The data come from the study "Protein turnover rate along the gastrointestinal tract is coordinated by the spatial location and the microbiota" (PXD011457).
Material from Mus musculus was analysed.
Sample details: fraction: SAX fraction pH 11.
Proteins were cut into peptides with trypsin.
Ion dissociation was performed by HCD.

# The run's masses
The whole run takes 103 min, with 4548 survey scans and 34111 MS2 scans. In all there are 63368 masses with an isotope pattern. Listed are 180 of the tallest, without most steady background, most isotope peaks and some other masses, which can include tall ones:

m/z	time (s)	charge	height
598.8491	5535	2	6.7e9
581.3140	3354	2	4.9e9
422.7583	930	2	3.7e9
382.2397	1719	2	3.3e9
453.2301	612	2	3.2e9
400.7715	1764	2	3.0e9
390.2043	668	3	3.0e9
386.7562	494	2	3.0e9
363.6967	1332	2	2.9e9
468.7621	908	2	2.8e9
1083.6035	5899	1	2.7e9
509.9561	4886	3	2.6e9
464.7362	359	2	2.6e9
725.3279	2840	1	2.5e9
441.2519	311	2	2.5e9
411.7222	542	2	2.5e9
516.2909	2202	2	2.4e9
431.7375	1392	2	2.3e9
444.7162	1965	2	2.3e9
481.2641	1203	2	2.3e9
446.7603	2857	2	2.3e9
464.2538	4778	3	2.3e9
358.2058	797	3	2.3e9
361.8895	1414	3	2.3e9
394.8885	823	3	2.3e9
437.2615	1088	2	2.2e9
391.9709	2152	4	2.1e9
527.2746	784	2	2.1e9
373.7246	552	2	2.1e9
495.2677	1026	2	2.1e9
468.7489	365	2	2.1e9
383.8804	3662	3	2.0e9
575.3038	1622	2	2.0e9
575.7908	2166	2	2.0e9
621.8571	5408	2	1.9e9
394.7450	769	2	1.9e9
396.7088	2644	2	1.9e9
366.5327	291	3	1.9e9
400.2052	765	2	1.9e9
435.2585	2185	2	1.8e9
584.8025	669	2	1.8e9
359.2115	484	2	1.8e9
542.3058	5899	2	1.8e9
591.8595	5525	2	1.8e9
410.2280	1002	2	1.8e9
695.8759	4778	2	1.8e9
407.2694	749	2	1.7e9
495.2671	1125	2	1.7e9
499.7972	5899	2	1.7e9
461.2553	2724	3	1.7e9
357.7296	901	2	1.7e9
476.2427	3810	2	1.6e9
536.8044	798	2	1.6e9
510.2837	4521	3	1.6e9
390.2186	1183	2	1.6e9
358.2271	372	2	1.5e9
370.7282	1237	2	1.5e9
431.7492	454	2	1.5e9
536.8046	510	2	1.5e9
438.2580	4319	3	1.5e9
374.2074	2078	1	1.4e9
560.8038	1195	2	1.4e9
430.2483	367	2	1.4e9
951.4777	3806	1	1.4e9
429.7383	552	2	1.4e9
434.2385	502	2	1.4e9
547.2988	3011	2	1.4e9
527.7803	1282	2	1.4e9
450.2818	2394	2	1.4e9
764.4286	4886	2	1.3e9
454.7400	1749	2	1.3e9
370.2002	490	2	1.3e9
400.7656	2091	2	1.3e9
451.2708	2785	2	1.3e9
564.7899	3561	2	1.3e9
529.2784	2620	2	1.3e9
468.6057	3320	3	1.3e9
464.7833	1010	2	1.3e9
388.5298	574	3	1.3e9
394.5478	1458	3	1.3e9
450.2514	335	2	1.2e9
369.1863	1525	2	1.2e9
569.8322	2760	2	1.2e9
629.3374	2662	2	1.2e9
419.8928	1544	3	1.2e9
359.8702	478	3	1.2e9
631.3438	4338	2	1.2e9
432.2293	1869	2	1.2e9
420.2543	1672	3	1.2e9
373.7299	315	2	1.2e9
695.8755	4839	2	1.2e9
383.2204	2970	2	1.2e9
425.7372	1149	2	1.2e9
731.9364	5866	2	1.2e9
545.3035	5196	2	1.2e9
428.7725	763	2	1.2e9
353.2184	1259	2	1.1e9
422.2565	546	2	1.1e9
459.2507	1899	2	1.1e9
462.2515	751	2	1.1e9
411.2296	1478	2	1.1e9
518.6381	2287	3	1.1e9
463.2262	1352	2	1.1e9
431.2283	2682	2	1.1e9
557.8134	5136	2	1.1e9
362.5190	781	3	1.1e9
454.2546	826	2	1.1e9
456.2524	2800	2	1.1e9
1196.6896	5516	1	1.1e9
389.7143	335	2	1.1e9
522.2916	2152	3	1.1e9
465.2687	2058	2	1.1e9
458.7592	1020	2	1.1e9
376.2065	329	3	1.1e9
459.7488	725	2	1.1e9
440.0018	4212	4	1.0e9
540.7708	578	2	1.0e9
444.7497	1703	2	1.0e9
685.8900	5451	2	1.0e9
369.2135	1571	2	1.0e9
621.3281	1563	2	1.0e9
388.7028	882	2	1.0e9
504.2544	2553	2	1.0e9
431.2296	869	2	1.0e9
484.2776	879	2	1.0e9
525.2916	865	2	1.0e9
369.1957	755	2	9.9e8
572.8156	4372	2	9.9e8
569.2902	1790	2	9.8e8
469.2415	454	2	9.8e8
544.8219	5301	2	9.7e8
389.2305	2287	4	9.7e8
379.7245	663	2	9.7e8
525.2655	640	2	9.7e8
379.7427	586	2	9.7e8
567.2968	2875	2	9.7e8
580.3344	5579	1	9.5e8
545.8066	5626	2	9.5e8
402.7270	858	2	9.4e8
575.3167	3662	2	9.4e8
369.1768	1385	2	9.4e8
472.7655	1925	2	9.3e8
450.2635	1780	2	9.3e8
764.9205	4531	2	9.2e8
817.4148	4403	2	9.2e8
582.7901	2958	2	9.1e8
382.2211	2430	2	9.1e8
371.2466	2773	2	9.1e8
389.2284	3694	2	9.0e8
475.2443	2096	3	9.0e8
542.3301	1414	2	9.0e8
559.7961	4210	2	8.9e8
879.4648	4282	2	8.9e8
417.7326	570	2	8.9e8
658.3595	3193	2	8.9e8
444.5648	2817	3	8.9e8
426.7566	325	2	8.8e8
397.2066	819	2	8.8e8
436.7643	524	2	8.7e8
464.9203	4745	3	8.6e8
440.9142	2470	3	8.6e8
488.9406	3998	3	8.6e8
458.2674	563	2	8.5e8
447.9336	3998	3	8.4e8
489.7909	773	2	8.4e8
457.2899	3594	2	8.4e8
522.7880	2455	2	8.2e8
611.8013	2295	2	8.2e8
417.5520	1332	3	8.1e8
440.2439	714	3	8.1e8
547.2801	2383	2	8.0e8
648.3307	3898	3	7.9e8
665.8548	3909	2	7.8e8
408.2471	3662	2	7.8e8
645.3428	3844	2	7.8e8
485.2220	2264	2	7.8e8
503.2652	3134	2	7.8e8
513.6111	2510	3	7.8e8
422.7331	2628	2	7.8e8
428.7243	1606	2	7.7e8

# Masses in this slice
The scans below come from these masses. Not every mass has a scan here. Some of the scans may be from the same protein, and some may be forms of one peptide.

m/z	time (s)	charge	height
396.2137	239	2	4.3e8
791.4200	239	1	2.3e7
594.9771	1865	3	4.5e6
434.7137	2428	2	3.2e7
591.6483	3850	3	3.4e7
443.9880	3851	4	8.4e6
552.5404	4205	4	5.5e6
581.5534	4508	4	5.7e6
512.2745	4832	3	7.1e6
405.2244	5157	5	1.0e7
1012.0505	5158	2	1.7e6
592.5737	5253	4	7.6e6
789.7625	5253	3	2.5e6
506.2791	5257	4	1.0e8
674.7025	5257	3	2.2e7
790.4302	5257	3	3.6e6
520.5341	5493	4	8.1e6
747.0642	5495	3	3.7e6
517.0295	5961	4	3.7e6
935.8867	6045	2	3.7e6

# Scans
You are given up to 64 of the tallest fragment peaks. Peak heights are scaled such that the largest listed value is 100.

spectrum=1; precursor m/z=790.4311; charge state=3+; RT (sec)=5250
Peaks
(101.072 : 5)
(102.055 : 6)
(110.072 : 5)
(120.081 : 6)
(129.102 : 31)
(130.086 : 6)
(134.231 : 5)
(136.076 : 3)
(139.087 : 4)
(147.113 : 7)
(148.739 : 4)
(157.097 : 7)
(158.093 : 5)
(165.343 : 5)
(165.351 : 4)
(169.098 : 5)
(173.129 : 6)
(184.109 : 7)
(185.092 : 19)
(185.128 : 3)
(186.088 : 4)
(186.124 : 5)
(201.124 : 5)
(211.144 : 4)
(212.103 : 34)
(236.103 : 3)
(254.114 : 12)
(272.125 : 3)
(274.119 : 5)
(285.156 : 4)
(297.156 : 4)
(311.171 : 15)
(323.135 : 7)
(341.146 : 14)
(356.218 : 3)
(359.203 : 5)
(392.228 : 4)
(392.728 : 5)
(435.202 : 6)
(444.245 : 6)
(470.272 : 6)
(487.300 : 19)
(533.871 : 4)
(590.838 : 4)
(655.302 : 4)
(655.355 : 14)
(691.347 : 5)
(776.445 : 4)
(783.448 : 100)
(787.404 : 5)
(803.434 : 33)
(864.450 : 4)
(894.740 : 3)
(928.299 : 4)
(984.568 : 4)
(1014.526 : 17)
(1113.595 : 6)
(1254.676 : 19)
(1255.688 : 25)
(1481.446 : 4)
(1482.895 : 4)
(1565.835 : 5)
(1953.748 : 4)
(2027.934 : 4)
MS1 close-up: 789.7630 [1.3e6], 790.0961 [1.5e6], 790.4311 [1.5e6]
Interpretation: KMTSLELPNVPSSSLPAQPSRK picked at isotope +2 [0.90]
Peak identities: imm. Q at 101.072, imm. E at 102.055, y1-H2O at 129.102, y1-NH3 at 130.086, y1 at 147.113, internal-PSS-H2O at 254.114, internal-PSS at 272.125, internal-PAQ at 297.156, internal-PNV at 311.171, internal-LEL at 356.218, y7(2+) at 392.228, y7(2+)+i at 392.728, y4-NH3 at 470.272, y4 at 487.300, y7 at 783.448, b7 at 803.434, b9 at 1014.526, b10 at 1113.595, y12 at 1254.676, y12+i at 1255.688

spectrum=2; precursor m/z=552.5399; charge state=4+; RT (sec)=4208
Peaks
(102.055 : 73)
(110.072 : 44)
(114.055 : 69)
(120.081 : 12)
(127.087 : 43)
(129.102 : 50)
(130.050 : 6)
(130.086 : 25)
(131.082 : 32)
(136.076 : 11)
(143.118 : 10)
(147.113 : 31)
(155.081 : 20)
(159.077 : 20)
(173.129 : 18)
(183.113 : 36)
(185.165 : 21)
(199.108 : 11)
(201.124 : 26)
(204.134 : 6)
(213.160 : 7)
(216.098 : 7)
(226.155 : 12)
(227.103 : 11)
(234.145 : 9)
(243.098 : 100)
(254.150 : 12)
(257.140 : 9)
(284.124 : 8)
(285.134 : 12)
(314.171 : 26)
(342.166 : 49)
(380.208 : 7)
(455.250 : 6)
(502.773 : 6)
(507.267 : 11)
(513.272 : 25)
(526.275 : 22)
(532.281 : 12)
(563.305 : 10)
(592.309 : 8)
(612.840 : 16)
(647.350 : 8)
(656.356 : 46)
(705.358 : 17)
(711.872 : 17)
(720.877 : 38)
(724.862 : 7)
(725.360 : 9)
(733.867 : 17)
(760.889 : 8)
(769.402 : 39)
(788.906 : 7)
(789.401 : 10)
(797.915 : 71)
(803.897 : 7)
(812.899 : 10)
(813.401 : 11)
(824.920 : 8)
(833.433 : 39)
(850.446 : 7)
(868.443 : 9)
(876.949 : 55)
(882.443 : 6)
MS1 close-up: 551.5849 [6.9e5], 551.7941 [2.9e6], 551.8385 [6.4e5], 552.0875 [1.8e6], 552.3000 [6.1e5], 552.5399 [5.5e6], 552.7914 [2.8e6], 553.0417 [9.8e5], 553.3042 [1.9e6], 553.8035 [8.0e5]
Interpretation: [Acetyl]-AEVLSAGPESVAGC[Carbamidomethyl]RARAVHK [0.99]
Peak identities: imm. E at 102.055, imm. H at 110.072, b1 at 114.055, internal-GP-CO at 127.087, y1-H2O at 129.102, y1-NH3 at 130.086, internal-SA-CO at 131.082, y1 at 147.113, internal-GP at 155.081, internal-SA at 159.077, internal-LS-CO at 173.129, internal-LS-H2O at 183.113, internal-VL-CO at 185.165, internal-PE-CO at 199.108, internal-LS at 201.124, internal-VL at 213.160, internal-SAG at 216.098, internal-PE at 227.103, b2 at 243.098, internal-GPE at 284.124, a3 at 314.171, b3 at 342.166, b4 at 455.250, y14(3+) at 513.272, y15(3+) at 532.281, y10(2+) at 563.305, y11(2+) at 612.840, y12-H2O(2+) at 647.350, y12(2+) at 656.356, y13-H2O(2+) at 711.872, y13(2+) at 720.877, y14-NH3(2+) at 760.889, y14(2+) at 769.402, y15-H2O(2+) at 788.906, y15-NH3(2+) at 789.401, y15(2+) at 797.915, y16-NH3(2+) at 824.920, y16(2+) at 833.433, y17(2+) at 876.949

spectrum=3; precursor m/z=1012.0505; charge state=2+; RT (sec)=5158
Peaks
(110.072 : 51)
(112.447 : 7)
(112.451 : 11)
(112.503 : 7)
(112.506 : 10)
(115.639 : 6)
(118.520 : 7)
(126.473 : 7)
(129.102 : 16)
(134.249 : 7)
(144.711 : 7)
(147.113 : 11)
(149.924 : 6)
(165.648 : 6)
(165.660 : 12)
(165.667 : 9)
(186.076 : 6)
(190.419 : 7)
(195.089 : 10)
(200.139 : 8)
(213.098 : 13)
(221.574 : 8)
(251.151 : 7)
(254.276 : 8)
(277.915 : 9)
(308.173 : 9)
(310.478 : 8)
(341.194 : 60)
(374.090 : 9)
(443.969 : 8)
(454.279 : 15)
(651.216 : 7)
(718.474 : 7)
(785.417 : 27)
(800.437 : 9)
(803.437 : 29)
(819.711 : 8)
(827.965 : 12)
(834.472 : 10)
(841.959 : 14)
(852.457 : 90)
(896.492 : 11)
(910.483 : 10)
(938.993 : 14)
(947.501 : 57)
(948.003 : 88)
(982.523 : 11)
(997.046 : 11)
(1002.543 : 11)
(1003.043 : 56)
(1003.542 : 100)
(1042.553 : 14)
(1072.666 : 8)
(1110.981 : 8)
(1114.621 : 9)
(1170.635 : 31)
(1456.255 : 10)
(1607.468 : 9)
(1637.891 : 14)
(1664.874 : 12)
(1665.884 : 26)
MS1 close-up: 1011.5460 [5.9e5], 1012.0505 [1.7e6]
Interpretation: GAPERILDRC[Carbamidomethyl]SSILLHGK picked at isotope +1 [0.90]
Peak identities: imm. H at 110.072, y1-H2O at 129.102, y1 at 147.113, internal-LHG at 308.173, y3 at 341.194, y4 at 454.279, y14(2+) at 834.472, b8 at 852.457, precursor-H2O(2+) at 1002.543, precursor-NH3(2+) at 1003.043, precursor-NH3(2+)+i at 1003.542, y10 at 1170.635, b15-NH3 at 1664.874, b15-NH3+i at 1665.884

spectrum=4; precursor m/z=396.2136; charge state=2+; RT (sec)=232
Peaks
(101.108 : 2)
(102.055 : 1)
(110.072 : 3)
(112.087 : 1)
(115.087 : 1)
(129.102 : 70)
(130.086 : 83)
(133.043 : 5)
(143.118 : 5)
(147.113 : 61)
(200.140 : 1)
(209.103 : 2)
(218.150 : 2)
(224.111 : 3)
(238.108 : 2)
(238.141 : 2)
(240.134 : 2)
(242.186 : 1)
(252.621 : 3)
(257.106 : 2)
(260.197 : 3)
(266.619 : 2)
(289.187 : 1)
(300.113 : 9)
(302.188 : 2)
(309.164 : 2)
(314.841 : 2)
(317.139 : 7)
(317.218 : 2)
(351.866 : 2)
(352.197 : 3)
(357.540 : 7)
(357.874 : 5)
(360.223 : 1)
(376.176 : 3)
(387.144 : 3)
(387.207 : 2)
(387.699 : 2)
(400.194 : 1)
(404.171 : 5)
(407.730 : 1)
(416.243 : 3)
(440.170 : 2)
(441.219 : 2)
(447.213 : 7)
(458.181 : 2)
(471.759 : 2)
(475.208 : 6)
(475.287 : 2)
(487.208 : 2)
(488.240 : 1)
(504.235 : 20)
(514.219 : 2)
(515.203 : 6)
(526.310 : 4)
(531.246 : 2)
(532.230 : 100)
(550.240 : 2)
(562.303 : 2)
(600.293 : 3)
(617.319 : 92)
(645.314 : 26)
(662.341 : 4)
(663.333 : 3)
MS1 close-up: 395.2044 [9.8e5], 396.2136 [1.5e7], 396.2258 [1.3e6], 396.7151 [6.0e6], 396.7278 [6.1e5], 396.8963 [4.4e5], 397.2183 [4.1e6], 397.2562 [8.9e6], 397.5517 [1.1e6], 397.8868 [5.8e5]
Interpretation: C[Carbamidomethyl]RSAGIK [0.98]
Peak identities: imm. K at 101.108, imm. R-NH3 at 112.087, y1-H2O at 129.102, y1-NH3 at 130.086, a1 at 133.043, y1 at 147.113, b4(2+) at 238.108, y2-H2O at 242.186, y2 at 260.197, b5(2+) at 266.619, b2-NH3 at 300.113, b2 at 317.139, y3 at 317.218, a3 at 376.176, b3-NH3 at 387.144, precursor-H2O(2+) at 387.207, precursor-NH3(2+) at 387.699, b3 at 404.171, a4 at 447.213, b4-NH3 at 458.181, b4 at 475.208, y5 at 475.287, a5 at 504.235, b5-H2O at 514.219, b5-NH3 at 515.203, b5 at 532.230, a6 at 617.319, b6 at 645.314

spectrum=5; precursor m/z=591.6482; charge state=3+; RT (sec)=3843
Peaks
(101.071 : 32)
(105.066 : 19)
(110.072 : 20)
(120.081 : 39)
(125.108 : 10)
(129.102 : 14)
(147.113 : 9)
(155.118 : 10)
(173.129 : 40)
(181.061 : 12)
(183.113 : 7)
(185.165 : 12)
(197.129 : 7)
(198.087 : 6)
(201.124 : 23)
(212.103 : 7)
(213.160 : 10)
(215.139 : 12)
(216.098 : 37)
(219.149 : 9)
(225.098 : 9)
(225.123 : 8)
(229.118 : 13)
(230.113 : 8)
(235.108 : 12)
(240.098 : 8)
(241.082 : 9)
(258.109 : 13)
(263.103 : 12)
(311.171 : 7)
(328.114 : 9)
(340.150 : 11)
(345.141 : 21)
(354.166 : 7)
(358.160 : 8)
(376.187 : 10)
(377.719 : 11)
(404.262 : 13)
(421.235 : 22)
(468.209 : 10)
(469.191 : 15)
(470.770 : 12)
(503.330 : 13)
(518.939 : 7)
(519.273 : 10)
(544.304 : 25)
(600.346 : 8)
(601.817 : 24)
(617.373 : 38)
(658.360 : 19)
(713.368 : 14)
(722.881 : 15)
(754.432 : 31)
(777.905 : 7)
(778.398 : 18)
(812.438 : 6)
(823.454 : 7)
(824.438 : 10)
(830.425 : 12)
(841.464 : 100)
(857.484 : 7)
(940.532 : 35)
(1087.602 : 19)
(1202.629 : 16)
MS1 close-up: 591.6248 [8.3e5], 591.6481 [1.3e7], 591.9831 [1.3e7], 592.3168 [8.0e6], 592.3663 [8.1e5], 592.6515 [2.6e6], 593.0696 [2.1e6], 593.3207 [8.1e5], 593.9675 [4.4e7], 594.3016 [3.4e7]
Interpretation: LSQELDFVSHNVRTK [0.99]
Peak identities: imm. Q at 101.071, imm. H at 110.072, imm. F at 120.081, y1-H2O at 129.102, y1 at 147.113, a2 at 173.129, b2-H2O at 183.113, internal-SQ-H2O at 198.087, b2 at 201.124, internal-SQ at 216.098, internal-SH at 225.098, internal-LD at 229.118, internal-QE-CO at 230.113, internal-DF-CO at 235.108, internal-QE-H2O at 240.098, internal-QE at 258.109, internal-DF at 263.103, b3-H2O at 311.171, internal-ELD-H2O at 340.150, internal-SQE at 345.141, internal-ELD at 358.160, internal-LDF at 376.187, y6(2+) at 377.719, y3 at 404.262, y7(2+) at 421.235, y8(2+) at 470.770, y4 at 503.330, y9(2+) at 544.304, y5-NH3 at 600.346, y10(2+) at 601.817, y5 at 617.373, y11(2+) at 658.360, y12(2+) at 722.881, y6 at 754.432, y13-H2O(2+) at 777.905, y13-NH3(2+) at 778.398, y7-H2O at 823.454, y7-NH3 at 824.438, y14(2+) at 830.425, y7 at 841.464, y8 at 940.532, y9 at 1087.602, y10 at 1202.629

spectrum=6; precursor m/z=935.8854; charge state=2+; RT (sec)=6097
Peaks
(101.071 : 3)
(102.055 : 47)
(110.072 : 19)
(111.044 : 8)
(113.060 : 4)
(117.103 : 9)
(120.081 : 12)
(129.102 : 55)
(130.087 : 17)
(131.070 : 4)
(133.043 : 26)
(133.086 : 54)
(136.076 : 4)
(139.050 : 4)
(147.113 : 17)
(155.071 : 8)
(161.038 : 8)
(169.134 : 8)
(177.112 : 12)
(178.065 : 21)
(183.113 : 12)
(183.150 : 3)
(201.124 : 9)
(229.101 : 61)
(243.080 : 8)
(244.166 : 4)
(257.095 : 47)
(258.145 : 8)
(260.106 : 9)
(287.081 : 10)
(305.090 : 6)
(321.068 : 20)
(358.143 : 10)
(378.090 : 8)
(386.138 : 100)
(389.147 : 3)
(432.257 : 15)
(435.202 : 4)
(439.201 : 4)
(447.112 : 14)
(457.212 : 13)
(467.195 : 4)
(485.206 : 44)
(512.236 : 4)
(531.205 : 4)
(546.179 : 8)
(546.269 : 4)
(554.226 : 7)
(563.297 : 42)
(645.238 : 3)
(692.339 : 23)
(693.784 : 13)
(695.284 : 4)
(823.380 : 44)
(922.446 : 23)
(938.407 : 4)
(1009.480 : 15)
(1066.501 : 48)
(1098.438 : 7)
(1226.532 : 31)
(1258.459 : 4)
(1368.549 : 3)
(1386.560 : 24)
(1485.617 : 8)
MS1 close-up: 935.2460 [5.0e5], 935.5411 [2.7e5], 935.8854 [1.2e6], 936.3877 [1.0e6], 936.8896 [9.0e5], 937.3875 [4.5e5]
Interpretation: C[Pyro-carbamidomethyl]IEVC[Carbamidomethyl]C[Carbamidomethyl]GSVMEMREK [0.75]
Peak identities: imm. E at 102.055, y1-H2O at 129.102, y1-NH3 at 130.087, imm. C(cam) at 133.043, y1 at 147.113, a2 at 229.101, b2 at 257.095, y2-H2O at 258.145, internal-VC[Carbamidomethyl] at 260.106, internal-C[Carbamidomethyl]GS-H2O at 287.081, internal-C[Carbamidomethyl]GS at 305.090, internal-C[Carbamidomethyl]C[Carbamidomethyl] at 321.068, a3 at 358.143, internal-C[Carbamidomethyl]C[Carbamidomethyl]G at 378.090, b3 at 386.138, internal-EVC[Carbamidomethyl] at 389.147, y3 at 432.257, a4 at 457.212, b4-H2O at 467.195, b4 at 485.206, y4-NH3 at 546.269, y4 at 563.297, b5 at 645.238, y5 at 692.339, y11(2+) at 693.784, y6 at 823.380, y7 at 922.446, y8 at 1009.480, y9 at 1066.501, y10 at 1226.532, y11-H2O at 1368.549, y11 at 1386.560

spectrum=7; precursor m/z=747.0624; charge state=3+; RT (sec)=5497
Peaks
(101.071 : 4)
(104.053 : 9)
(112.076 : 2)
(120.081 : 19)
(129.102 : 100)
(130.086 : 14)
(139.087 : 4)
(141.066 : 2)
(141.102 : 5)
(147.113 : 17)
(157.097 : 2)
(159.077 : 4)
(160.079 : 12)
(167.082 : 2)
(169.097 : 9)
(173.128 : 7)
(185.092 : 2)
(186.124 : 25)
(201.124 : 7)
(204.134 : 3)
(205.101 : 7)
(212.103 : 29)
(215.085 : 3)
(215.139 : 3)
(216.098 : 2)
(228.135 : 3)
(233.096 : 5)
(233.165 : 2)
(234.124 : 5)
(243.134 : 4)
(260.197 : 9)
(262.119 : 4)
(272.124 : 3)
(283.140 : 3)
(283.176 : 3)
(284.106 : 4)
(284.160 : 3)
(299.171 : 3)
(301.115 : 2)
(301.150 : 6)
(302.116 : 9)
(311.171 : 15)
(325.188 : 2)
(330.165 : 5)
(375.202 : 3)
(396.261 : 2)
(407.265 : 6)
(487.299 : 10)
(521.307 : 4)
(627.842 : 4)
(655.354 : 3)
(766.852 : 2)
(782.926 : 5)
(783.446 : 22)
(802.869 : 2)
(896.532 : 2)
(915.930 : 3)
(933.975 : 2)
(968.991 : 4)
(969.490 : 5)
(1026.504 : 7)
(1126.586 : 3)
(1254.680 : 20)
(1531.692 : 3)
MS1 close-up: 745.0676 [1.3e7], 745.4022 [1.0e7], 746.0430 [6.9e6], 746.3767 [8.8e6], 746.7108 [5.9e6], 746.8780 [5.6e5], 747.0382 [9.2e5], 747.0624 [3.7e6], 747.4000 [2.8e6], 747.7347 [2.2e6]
Interpretation: MTSLELPNVPSSSLPAQPSRK [0.90]
Peak identities: imm. Q at 101.071, imm. M at 104.053, y1-H2O at 129.102, y1-NH3 at 130.086, y1 at 147.113, a2 at 205.101, b2-H2O at 215.085, b2 at 233.096, internal-PSS at 272.124, internal-VPS at 284.160, b3-H2O at 302.116, internal-PNV at 311.171, internal-LPN at 325.188, internal-SLE at 330.165, y4 at 487.299, y12(2+) at 627.842, y15(2+) at 782.926, y7 at 783.446, y8 at 896.532, y12 at 1254.680

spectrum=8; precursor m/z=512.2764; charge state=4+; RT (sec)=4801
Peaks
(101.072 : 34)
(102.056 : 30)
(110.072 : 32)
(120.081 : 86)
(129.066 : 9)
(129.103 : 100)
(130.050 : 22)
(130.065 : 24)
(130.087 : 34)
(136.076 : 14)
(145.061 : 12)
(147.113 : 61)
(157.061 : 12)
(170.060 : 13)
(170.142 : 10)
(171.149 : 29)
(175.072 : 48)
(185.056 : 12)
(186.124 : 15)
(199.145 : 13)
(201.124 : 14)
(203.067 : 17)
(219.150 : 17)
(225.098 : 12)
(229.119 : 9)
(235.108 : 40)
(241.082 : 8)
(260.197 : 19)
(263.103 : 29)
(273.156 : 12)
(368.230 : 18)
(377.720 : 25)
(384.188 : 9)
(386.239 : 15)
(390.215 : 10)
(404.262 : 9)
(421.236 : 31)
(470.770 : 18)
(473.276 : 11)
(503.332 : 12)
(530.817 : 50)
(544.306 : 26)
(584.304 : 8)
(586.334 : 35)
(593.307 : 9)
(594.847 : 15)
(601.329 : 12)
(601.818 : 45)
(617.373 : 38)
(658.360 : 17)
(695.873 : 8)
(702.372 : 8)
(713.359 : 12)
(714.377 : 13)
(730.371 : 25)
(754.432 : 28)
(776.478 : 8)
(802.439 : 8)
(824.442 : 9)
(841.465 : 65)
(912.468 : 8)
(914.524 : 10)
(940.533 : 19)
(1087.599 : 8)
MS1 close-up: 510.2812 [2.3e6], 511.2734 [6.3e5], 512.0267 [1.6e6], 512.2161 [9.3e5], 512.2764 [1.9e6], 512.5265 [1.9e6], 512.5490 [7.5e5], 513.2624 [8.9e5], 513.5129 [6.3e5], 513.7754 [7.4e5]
Interpretation: SGKLSQELDFVSHNVRTK picked at isotope +1 [0.99]
Peak identities: imm. Q at 101.072, imm. E at 102.056, imm. H at 110.072, imm. F at 120.081, y1-H2O at 129.103, y1-NH3 at 130.087, b2 at 145.061, y1 at 147.113, internal-GK at 186.124, internal-LS at 201.124, internal-SH at 225.098, internal-LD at 229.119, internal-DF-CO at 235.108, internal-DF at 263.103, b3 at 273.156, b4-H2O at 368.230, y6(2+) at 377.720, b4 at 386.239, y3 at 404.262, y7(2+) at 421.236, y8(2+) at 470.770, b5 at 473.276, y4 at 503.332, y9(2+) at 544.306, b6-NH3 at 584.304, y10-NH3(2+) at 593.307, b6 at 601.329, y10(2+) at 601.818, y5 at 617.373, y11(2+) at 658.360, b7 at 730.371, y6 at 754.432, y7-NH3 at 824.442, y7 at 841.465, y8 at 940.533, y9 at 1087.599

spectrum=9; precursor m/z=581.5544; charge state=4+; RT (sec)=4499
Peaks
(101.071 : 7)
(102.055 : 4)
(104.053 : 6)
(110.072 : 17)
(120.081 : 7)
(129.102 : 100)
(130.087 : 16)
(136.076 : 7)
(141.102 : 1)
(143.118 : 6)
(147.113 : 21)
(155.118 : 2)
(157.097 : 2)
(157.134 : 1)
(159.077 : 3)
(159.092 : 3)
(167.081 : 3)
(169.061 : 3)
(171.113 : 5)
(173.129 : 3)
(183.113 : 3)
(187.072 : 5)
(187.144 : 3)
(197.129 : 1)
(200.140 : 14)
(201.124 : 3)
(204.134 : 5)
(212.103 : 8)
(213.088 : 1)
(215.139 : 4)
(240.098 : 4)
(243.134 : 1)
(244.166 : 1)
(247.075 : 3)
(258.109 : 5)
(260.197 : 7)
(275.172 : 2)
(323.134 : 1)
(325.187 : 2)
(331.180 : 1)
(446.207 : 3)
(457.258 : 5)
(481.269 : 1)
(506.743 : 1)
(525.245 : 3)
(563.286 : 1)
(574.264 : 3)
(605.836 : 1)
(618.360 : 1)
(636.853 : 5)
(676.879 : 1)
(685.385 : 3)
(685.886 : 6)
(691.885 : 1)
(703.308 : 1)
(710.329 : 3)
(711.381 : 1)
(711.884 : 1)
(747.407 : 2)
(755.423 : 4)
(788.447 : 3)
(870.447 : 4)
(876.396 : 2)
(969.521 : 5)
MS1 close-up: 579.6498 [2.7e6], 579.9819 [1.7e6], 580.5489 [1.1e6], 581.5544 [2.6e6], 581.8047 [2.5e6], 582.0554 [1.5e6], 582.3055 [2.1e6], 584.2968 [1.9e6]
Interpretation: AKMDAKQEPNLQVDHMNLLK [0.99]
Peak identities: imm. Q at 101.071, imm. E at 102.055, imm. M at 104.053, imm. H at 110.072, y1-H2O at 129.102, y1-NH3 at 130.087, y1 at 147.113, b2-NH3 at 183.113, y3(2+) at 187.144, b2 at 200.140, y4(2+) at 244.166, y2 at 260.197, internal-PNL at 325.187, b3 at 331.180, b4 at 446.207, y10(2+) at 605.836, y5 at 618.360, y12(2+) at 711.381, y12(2+)+i at 711.884, y6 at 755.423, y7 at 870.447, y8 at 969.521

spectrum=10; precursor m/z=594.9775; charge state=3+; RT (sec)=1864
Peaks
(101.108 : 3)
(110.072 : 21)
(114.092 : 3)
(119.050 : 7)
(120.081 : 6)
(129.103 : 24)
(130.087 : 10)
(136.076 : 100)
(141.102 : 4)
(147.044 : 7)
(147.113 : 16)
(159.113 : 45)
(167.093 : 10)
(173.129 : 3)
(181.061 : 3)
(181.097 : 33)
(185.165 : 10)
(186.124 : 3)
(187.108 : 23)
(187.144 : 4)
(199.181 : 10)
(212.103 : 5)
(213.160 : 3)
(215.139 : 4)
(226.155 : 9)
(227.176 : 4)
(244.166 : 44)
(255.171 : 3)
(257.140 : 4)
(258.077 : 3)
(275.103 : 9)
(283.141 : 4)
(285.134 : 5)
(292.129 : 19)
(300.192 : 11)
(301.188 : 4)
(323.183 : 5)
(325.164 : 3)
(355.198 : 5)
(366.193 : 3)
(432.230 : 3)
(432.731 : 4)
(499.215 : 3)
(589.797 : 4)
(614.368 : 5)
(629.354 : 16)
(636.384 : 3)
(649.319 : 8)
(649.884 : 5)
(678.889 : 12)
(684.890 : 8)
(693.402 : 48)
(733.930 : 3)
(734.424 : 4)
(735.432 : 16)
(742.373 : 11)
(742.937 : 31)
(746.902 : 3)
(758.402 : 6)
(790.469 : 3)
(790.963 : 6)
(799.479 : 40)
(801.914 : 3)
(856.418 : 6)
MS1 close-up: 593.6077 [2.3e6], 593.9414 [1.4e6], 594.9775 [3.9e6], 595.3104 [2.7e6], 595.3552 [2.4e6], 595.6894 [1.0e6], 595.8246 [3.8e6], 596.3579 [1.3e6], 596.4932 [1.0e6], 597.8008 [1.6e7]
Interpretation: YQLSIH[Carbamidomethyl]KNPNASEPK [0.40]; else YQLSIHK[Carbamidomethyl]NPNASEPK [0.30]
Peak identities (first sequence): imm. K at 101.108, imm. H at 110.072, y1-H2O at 129.103, y1-NH3 at 130.087, imm. Y at 136.076, y1 at 147.113, y3(2+) at 187.108, y2-H2O at 226.155, y2 at 244.166, y5-H2O(2+) at 257.140, b2-NH3 at 275.103, internal-PNA at 283.141, b2 at 292.129, y3-H2O at 355.198, internal-PNASE at 499.215, y10(2+) at 589.797, y7 at 742.373, y14-NH3(2+) at 801.914, y8 at 856.418

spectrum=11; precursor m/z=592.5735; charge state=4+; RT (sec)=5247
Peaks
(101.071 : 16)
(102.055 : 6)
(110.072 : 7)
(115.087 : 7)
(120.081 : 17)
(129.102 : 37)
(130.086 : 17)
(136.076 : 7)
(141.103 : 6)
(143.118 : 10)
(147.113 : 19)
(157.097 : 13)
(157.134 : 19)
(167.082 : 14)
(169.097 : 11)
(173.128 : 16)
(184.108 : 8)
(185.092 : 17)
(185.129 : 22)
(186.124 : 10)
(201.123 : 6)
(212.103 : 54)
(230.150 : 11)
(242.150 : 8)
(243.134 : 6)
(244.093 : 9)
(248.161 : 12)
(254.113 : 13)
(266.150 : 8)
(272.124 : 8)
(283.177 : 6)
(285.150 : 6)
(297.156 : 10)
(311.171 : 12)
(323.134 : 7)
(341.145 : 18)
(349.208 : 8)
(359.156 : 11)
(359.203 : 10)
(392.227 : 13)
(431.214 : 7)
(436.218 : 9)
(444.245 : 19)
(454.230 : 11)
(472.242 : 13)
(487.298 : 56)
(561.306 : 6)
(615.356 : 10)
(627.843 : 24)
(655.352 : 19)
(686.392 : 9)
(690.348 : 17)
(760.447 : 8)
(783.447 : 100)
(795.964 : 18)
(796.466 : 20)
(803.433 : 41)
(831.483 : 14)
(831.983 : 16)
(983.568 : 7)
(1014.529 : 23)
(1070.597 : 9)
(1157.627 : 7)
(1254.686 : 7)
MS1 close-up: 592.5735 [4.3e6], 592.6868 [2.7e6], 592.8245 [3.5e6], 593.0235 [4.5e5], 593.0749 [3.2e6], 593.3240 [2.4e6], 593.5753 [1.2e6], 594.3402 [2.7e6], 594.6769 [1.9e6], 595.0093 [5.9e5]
Against scan 7, the neutral mass is about 128.10 Da heavier. Shared peaks include that scan's y1, y4, y7, y12 and y12(2+).
Interpretation: KMTSLELPNVPSSSLPAQPSRK [0.99]
Peak identities: imm. Q at 101.071, imm. E at 102.055, y1-H2O at 129.102, y1-NH3 at 130.086, y1 at 147.113, internal-PSS-H2O at 254.113, internal-PSS at 272.124, internal-PAQ at 297.156, internal-PNV at 311.171, internal-PSSS at 359.156, y7(2+) at 392.227, internal-TSLE at 431.214, internal-ELPN at 454.230, internal-PSSSL at 472.242, y4 at 487.298, b5 at 561.306, y5 at 615.356, y12(2+) at 627.843, y6 at 686.392, b6 at 690.348, y7 at 783.447, b7 at 803.433, y9 at 983.568, b9 at 1014.529, y10 at 1070.597, y11 at 1157.627, y12 at 1254.686

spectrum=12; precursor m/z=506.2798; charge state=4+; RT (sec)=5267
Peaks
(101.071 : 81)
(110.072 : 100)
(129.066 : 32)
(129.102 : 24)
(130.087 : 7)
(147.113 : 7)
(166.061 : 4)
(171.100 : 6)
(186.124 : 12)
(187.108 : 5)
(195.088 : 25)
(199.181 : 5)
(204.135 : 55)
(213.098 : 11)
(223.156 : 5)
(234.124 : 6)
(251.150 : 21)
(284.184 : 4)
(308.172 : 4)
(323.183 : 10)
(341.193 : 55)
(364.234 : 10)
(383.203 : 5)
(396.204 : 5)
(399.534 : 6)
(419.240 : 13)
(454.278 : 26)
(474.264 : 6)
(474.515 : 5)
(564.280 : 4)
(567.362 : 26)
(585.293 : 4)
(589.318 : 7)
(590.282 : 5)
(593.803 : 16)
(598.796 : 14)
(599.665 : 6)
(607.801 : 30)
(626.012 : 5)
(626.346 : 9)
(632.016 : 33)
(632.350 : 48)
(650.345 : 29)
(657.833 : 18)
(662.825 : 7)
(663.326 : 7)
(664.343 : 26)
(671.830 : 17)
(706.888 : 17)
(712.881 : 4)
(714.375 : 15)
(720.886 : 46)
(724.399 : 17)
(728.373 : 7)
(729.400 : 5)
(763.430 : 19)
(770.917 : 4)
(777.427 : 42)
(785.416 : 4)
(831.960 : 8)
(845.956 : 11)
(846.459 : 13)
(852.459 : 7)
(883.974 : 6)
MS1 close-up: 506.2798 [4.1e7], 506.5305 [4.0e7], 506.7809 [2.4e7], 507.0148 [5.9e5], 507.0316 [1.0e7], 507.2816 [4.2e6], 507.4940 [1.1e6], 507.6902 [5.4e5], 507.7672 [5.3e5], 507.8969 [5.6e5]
Interpretation: GAPERILDRC[Carbamidomethyl]SSILLHGK [0.99]
Peak identities: a2 at 101.071, imm. H at 110.072, b2 at 129.066, y1-H2O at 129.102, y1-NH3 at 130.087, y1 at 147.113, y3(2+) at 171.100, y2-H2O at 186.124, y2-NH3 at 187.108, internal-HG at 195.088, y2 at 204.135, internal-LH-CO at 223.156, internal-LH at 251.150, y5(2+) at 284.184, internal-LHG at 308.172, y3-H2O at 323.183, y3 at 341.193, internal-LLH at 364.234, internal-PER at 383.203, y4 at 454.278, y16(4+) at 474.264, y16(4+)+i at 474.515, y5 at 567.362, y15(3+) at 599.665, y16(3+) at 632.016, y16(3+)+i at 632.350, b12-H2O(2+) at 662.825, b12-H2O(2+)+i at 663.326, b12(2+) at 671.830, internal-PERILD at 724.399, b13(2+) at 728.373, b8 at 852.459

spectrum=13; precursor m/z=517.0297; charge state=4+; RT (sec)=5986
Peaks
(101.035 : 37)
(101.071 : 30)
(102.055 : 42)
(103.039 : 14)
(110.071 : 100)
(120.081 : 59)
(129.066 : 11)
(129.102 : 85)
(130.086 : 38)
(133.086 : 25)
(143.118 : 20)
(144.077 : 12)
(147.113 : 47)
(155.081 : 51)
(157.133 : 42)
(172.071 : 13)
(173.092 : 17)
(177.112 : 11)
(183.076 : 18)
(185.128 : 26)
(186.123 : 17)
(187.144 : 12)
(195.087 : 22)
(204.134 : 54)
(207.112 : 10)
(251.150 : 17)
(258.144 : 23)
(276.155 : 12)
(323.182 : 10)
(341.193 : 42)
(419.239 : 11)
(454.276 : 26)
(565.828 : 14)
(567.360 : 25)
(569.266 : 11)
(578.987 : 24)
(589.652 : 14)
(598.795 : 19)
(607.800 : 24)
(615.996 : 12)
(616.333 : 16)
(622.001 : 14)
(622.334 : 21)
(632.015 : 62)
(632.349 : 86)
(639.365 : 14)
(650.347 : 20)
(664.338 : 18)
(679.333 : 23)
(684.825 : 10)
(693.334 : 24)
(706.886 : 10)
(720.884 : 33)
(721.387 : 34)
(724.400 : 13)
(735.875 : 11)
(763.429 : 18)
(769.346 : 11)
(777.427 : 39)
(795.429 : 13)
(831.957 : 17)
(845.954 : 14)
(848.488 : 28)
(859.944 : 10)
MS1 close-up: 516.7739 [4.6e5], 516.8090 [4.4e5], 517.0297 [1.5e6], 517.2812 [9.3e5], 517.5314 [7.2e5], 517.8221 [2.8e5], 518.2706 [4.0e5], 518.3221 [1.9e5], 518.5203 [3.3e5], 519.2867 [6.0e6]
Interpretation: [Carbamyl]-GAPERILDRC[Carbamidomethyl]SSILLHGK [0.35]
Peak identities: b1 at 101.035, imm. E at 102.055, imm. H at 110.071, y1-H2O at 129.102, y1-NH3 at 130.086, a2 at 144.077, y1 at 147.113, b2 at 172.071, y2-H2O at 186.123, y2 at 204.134, y3-H2O at 323.182, y3 at 341.193, y4 at 454.276, y5 at 567.360, y16(3+) at 632.015, y16(3+)+i at 632.349, b12-NH3(2+) at 684.825, b12(2+) at 693.334, internal-PERILD at 724.400

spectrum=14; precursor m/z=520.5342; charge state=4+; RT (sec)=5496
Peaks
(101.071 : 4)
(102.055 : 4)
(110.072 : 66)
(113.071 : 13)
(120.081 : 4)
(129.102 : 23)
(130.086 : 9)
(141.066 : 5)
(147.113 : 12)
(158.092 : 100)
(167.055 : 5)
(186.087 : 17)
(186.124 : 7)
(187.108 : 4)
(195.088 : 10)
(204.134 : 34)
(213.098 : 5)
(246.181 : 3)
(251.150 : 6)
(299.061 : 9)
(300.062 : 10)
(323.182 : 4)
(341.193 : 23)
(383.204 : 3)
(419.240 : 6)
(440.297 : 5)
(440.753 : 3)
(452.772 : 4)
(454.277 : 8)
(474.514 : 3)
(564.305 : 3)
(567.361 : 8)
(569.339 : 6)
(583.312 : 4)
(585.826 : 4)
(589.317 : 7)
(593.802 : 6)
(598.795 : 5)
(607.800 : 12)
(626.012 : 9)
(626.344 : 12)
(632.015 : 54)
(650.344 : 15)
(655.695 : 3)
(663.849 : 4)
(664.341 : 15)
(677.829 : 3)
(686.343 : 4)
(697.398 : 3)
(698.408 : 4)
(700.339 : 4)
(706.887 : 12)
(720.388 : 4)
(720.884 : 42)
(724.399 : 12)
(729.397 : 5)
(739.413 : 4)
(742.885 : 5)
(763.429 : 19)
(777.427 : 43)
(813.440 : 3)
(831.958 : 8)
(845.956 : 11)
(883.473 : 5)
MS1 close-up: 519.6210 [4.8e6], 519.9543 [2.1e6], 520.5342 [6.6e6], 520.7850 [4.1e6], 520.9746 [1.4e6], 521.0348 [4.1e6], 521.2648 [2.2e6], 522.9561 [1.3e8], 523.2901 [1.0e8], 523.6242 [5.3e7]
Compared with scan 12, this peptide measures about 57.02 Da heavier. Recurring here: scan 12's y1, y2, y3, y4, y5 and y16(3+). Shifted by that mass, divided by the ion's charge: that scan's b2 to 186.087, b12(2+) to 700.339.
Interpretation: [Carbamidomethyl]-GAPERILDRC[Carbamidomethyl]SSILLHGK [0.85]
Peak identities: imm. E at 102.055, imm. H at 110.072, y1-H2O at 129.102, y1-NH3 at 130.086, y1 at 147.113, a2 at 158.092, b2 at 186.087, y2-H2O at 186.124, y2-NH3 at 187.108, internal-HG at 195.088, y2 at 204.134, internal-LH at 251.150, y3-H2O at 323.182, y3 at 341.193, internal-PER at 383.204, y8-NH3(2+) at 419.240, y4 at 454.277, y5 at 567.361, y10(2+) at 585.826, y16(3+) at 632.015, y17(3+) at 655.695, b6-NH3 at 664.341, b12(2+) at 700.339, internal-PERILD at 724.399, b7-NH3 at 777.427

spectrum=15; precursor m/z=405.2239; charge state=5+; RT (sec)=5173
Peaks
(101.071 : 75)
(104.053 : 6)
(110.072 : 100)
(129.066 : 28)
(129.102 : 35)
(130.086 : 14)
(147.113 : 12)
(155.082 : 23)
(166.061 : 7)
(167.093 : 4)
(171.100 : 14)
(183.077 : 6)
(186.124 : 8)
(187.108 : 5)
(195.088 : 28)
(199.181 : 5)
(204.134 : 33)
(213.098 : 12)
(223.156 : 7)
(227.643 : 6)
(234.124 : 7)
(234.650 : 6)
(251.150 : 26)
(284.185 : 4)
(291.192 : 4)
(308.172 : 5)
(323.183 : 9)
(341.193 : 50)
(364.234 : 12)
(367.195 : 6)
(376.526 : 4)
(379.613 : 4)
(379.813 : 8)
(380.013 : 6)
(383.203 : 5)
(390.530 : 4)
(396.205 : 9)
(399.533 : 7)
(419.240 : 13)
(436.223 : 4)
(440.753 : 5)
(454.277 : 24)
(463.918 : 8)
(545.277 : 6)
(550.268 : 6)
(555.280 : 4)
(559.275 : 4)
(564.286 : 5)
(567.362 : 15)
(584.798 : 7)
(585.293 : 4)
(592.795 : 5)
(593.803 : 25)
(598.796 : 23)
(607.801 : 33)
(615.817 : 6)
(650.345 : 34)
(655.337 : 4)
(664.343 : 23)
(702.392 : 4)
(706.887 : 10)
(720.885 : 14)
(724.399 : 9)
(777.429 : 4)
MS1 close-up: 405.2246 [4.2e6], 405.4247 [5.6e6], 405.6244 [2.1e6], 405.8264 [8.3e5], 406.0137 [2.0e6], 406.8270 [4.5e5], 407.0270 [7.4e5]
The same neutral mass as scan 12, in a different charge state, but 2 min earlier. Recurring here: that scan's b2, y1, y2, y3, y3(2+), y4, y5 and y5(2+).
Interpretation: GAPERILDRC[Carbamidomethyl]SSILLHGK [0.90]
Peak identities: a2 at 101.071, imm. H at 110.072, b2 at 129.066, y1-H2O at 129.102, y1-NH3 at 130.086, y1 at 147.113, internal-HG-CO at 167.093, y3(2+) at 171.100, y2-H2O at 186.124, y2-NH3 at 187.108, internal-HG at 195.088, y2 at 204.134, internal-LH-CO at 223.156, y4(2+) at 227.643, internal-LH at 251.150, y5(2+) at 284.185, internal-LHG at 308.172, y3-H2O at 323.183, y3 at 341.193, internal-LLH at 364.234, y16(5+) at 379.613, y16(5+)+i at 379.813, y16(5+)+2i at 380.013, internal-PER at 383.203, y4 at 454.277, y5 at 567.362, b10(2+) at 584.798, internal-PERILD at 724.399

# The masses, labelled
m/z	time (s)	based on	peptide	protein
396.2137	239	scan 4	C[Carbamidomethyl]RSAGIK	Atp1a1 (or a close relative)
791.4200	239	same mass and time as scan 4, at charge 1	C[Carbamidomethyl]RSAGIK	Atp1a1 (or a close relative)
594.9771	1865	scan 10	YQLSIH[Carbamidomethyl]KNPNASEPK (only a guess)	Atp1a1, if the peptide is right
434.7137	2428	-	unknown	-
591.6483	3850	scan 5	LSQELDFVSHNVRTK	Nucb1
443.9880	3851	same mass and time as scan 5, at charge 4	LSQELDFVSHNVRTK	Nucb1
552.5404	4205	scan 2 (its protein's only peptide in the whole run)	[Acetyl]-AEVLSAGPESVAGC[Carbamidomethyl]RARAVHK	Exosc3 (rests on one peptide)
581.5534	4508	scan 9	AKMDAKQEPNLQVDHMNLLK	Nucb1
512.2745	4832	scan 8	SGKLSQELDFVSHNVRTK picked at isotope +1	Nucb1
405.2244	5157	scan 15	GAPERILDRC[Carbamidomethyl]SSILLHGK	Atp1a1
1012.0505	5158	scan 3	GAPERILDRC[Carbamidomethyl]SSILLHGK picked at isotope +1	Atp1a1
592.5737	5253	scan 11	KMTSLELPNVPSSSLPAQPSRK	Chmp4c
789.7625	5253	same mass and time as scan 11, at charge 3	KMTSLELPNVPSSSLPAQPSRK	Chmp4c
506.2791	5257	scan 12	GAPERILDRC[Carbamidomethyl]SSILLHGK	Atp1a1
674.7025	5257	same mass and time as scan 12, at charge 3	GAPERILDRC[Carbamidomethyl]SSILLHGK	Atp1a1
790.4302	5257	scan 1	KMTSLELPNVPSSSLPAQPSRK picked at isotope +2	Chmp4c
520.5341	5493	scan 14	[Carbamidomethyl]-GAPERILDRC[Carbamidomethyl]SSILLHGK	Atp1a1
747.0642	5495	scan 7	MTSLELPNVPSSSLPAQPSRK	Chmp4c
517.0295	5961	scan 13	[Carbamyl]-GAPERILDRC[Carbamidomethyl]SSILLHGK (only a guess)	Atp1a1, if the peptide is right
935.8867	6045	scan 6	C[Pyro-carbamidomethyl]IEVC[Carbamidomethyl]C[Carbamidomethyl]GSVMEMREK (uncertain)	Atp1a1, if the peptide is right

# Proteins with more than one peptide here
- Scans 1, 7 and 11: 2 peptides of Charged multivesicular body protein 4c (Chmp4c, Q9D7F7). These scans cover residues 179-200 of its 232 residues.
- Scans 3, 4, 12, 14 and 15: 2 peptides of Sodium/potassium-transporting ATPase subunit alpha-1 (Atp1a1, Q8VDN2). These scans cover residues 509-526 and 606-612 of its 1023 residues. 1 of the peptides could also come from a close relative. Scans 6, 10 and 13 may belong here too.
- Scans 5, 8 and 9: 3 peptides of Nucleobindin-1 (Nucb1, Q02819). These scans cover residues 81-98 and 116-135 of its 459 residues.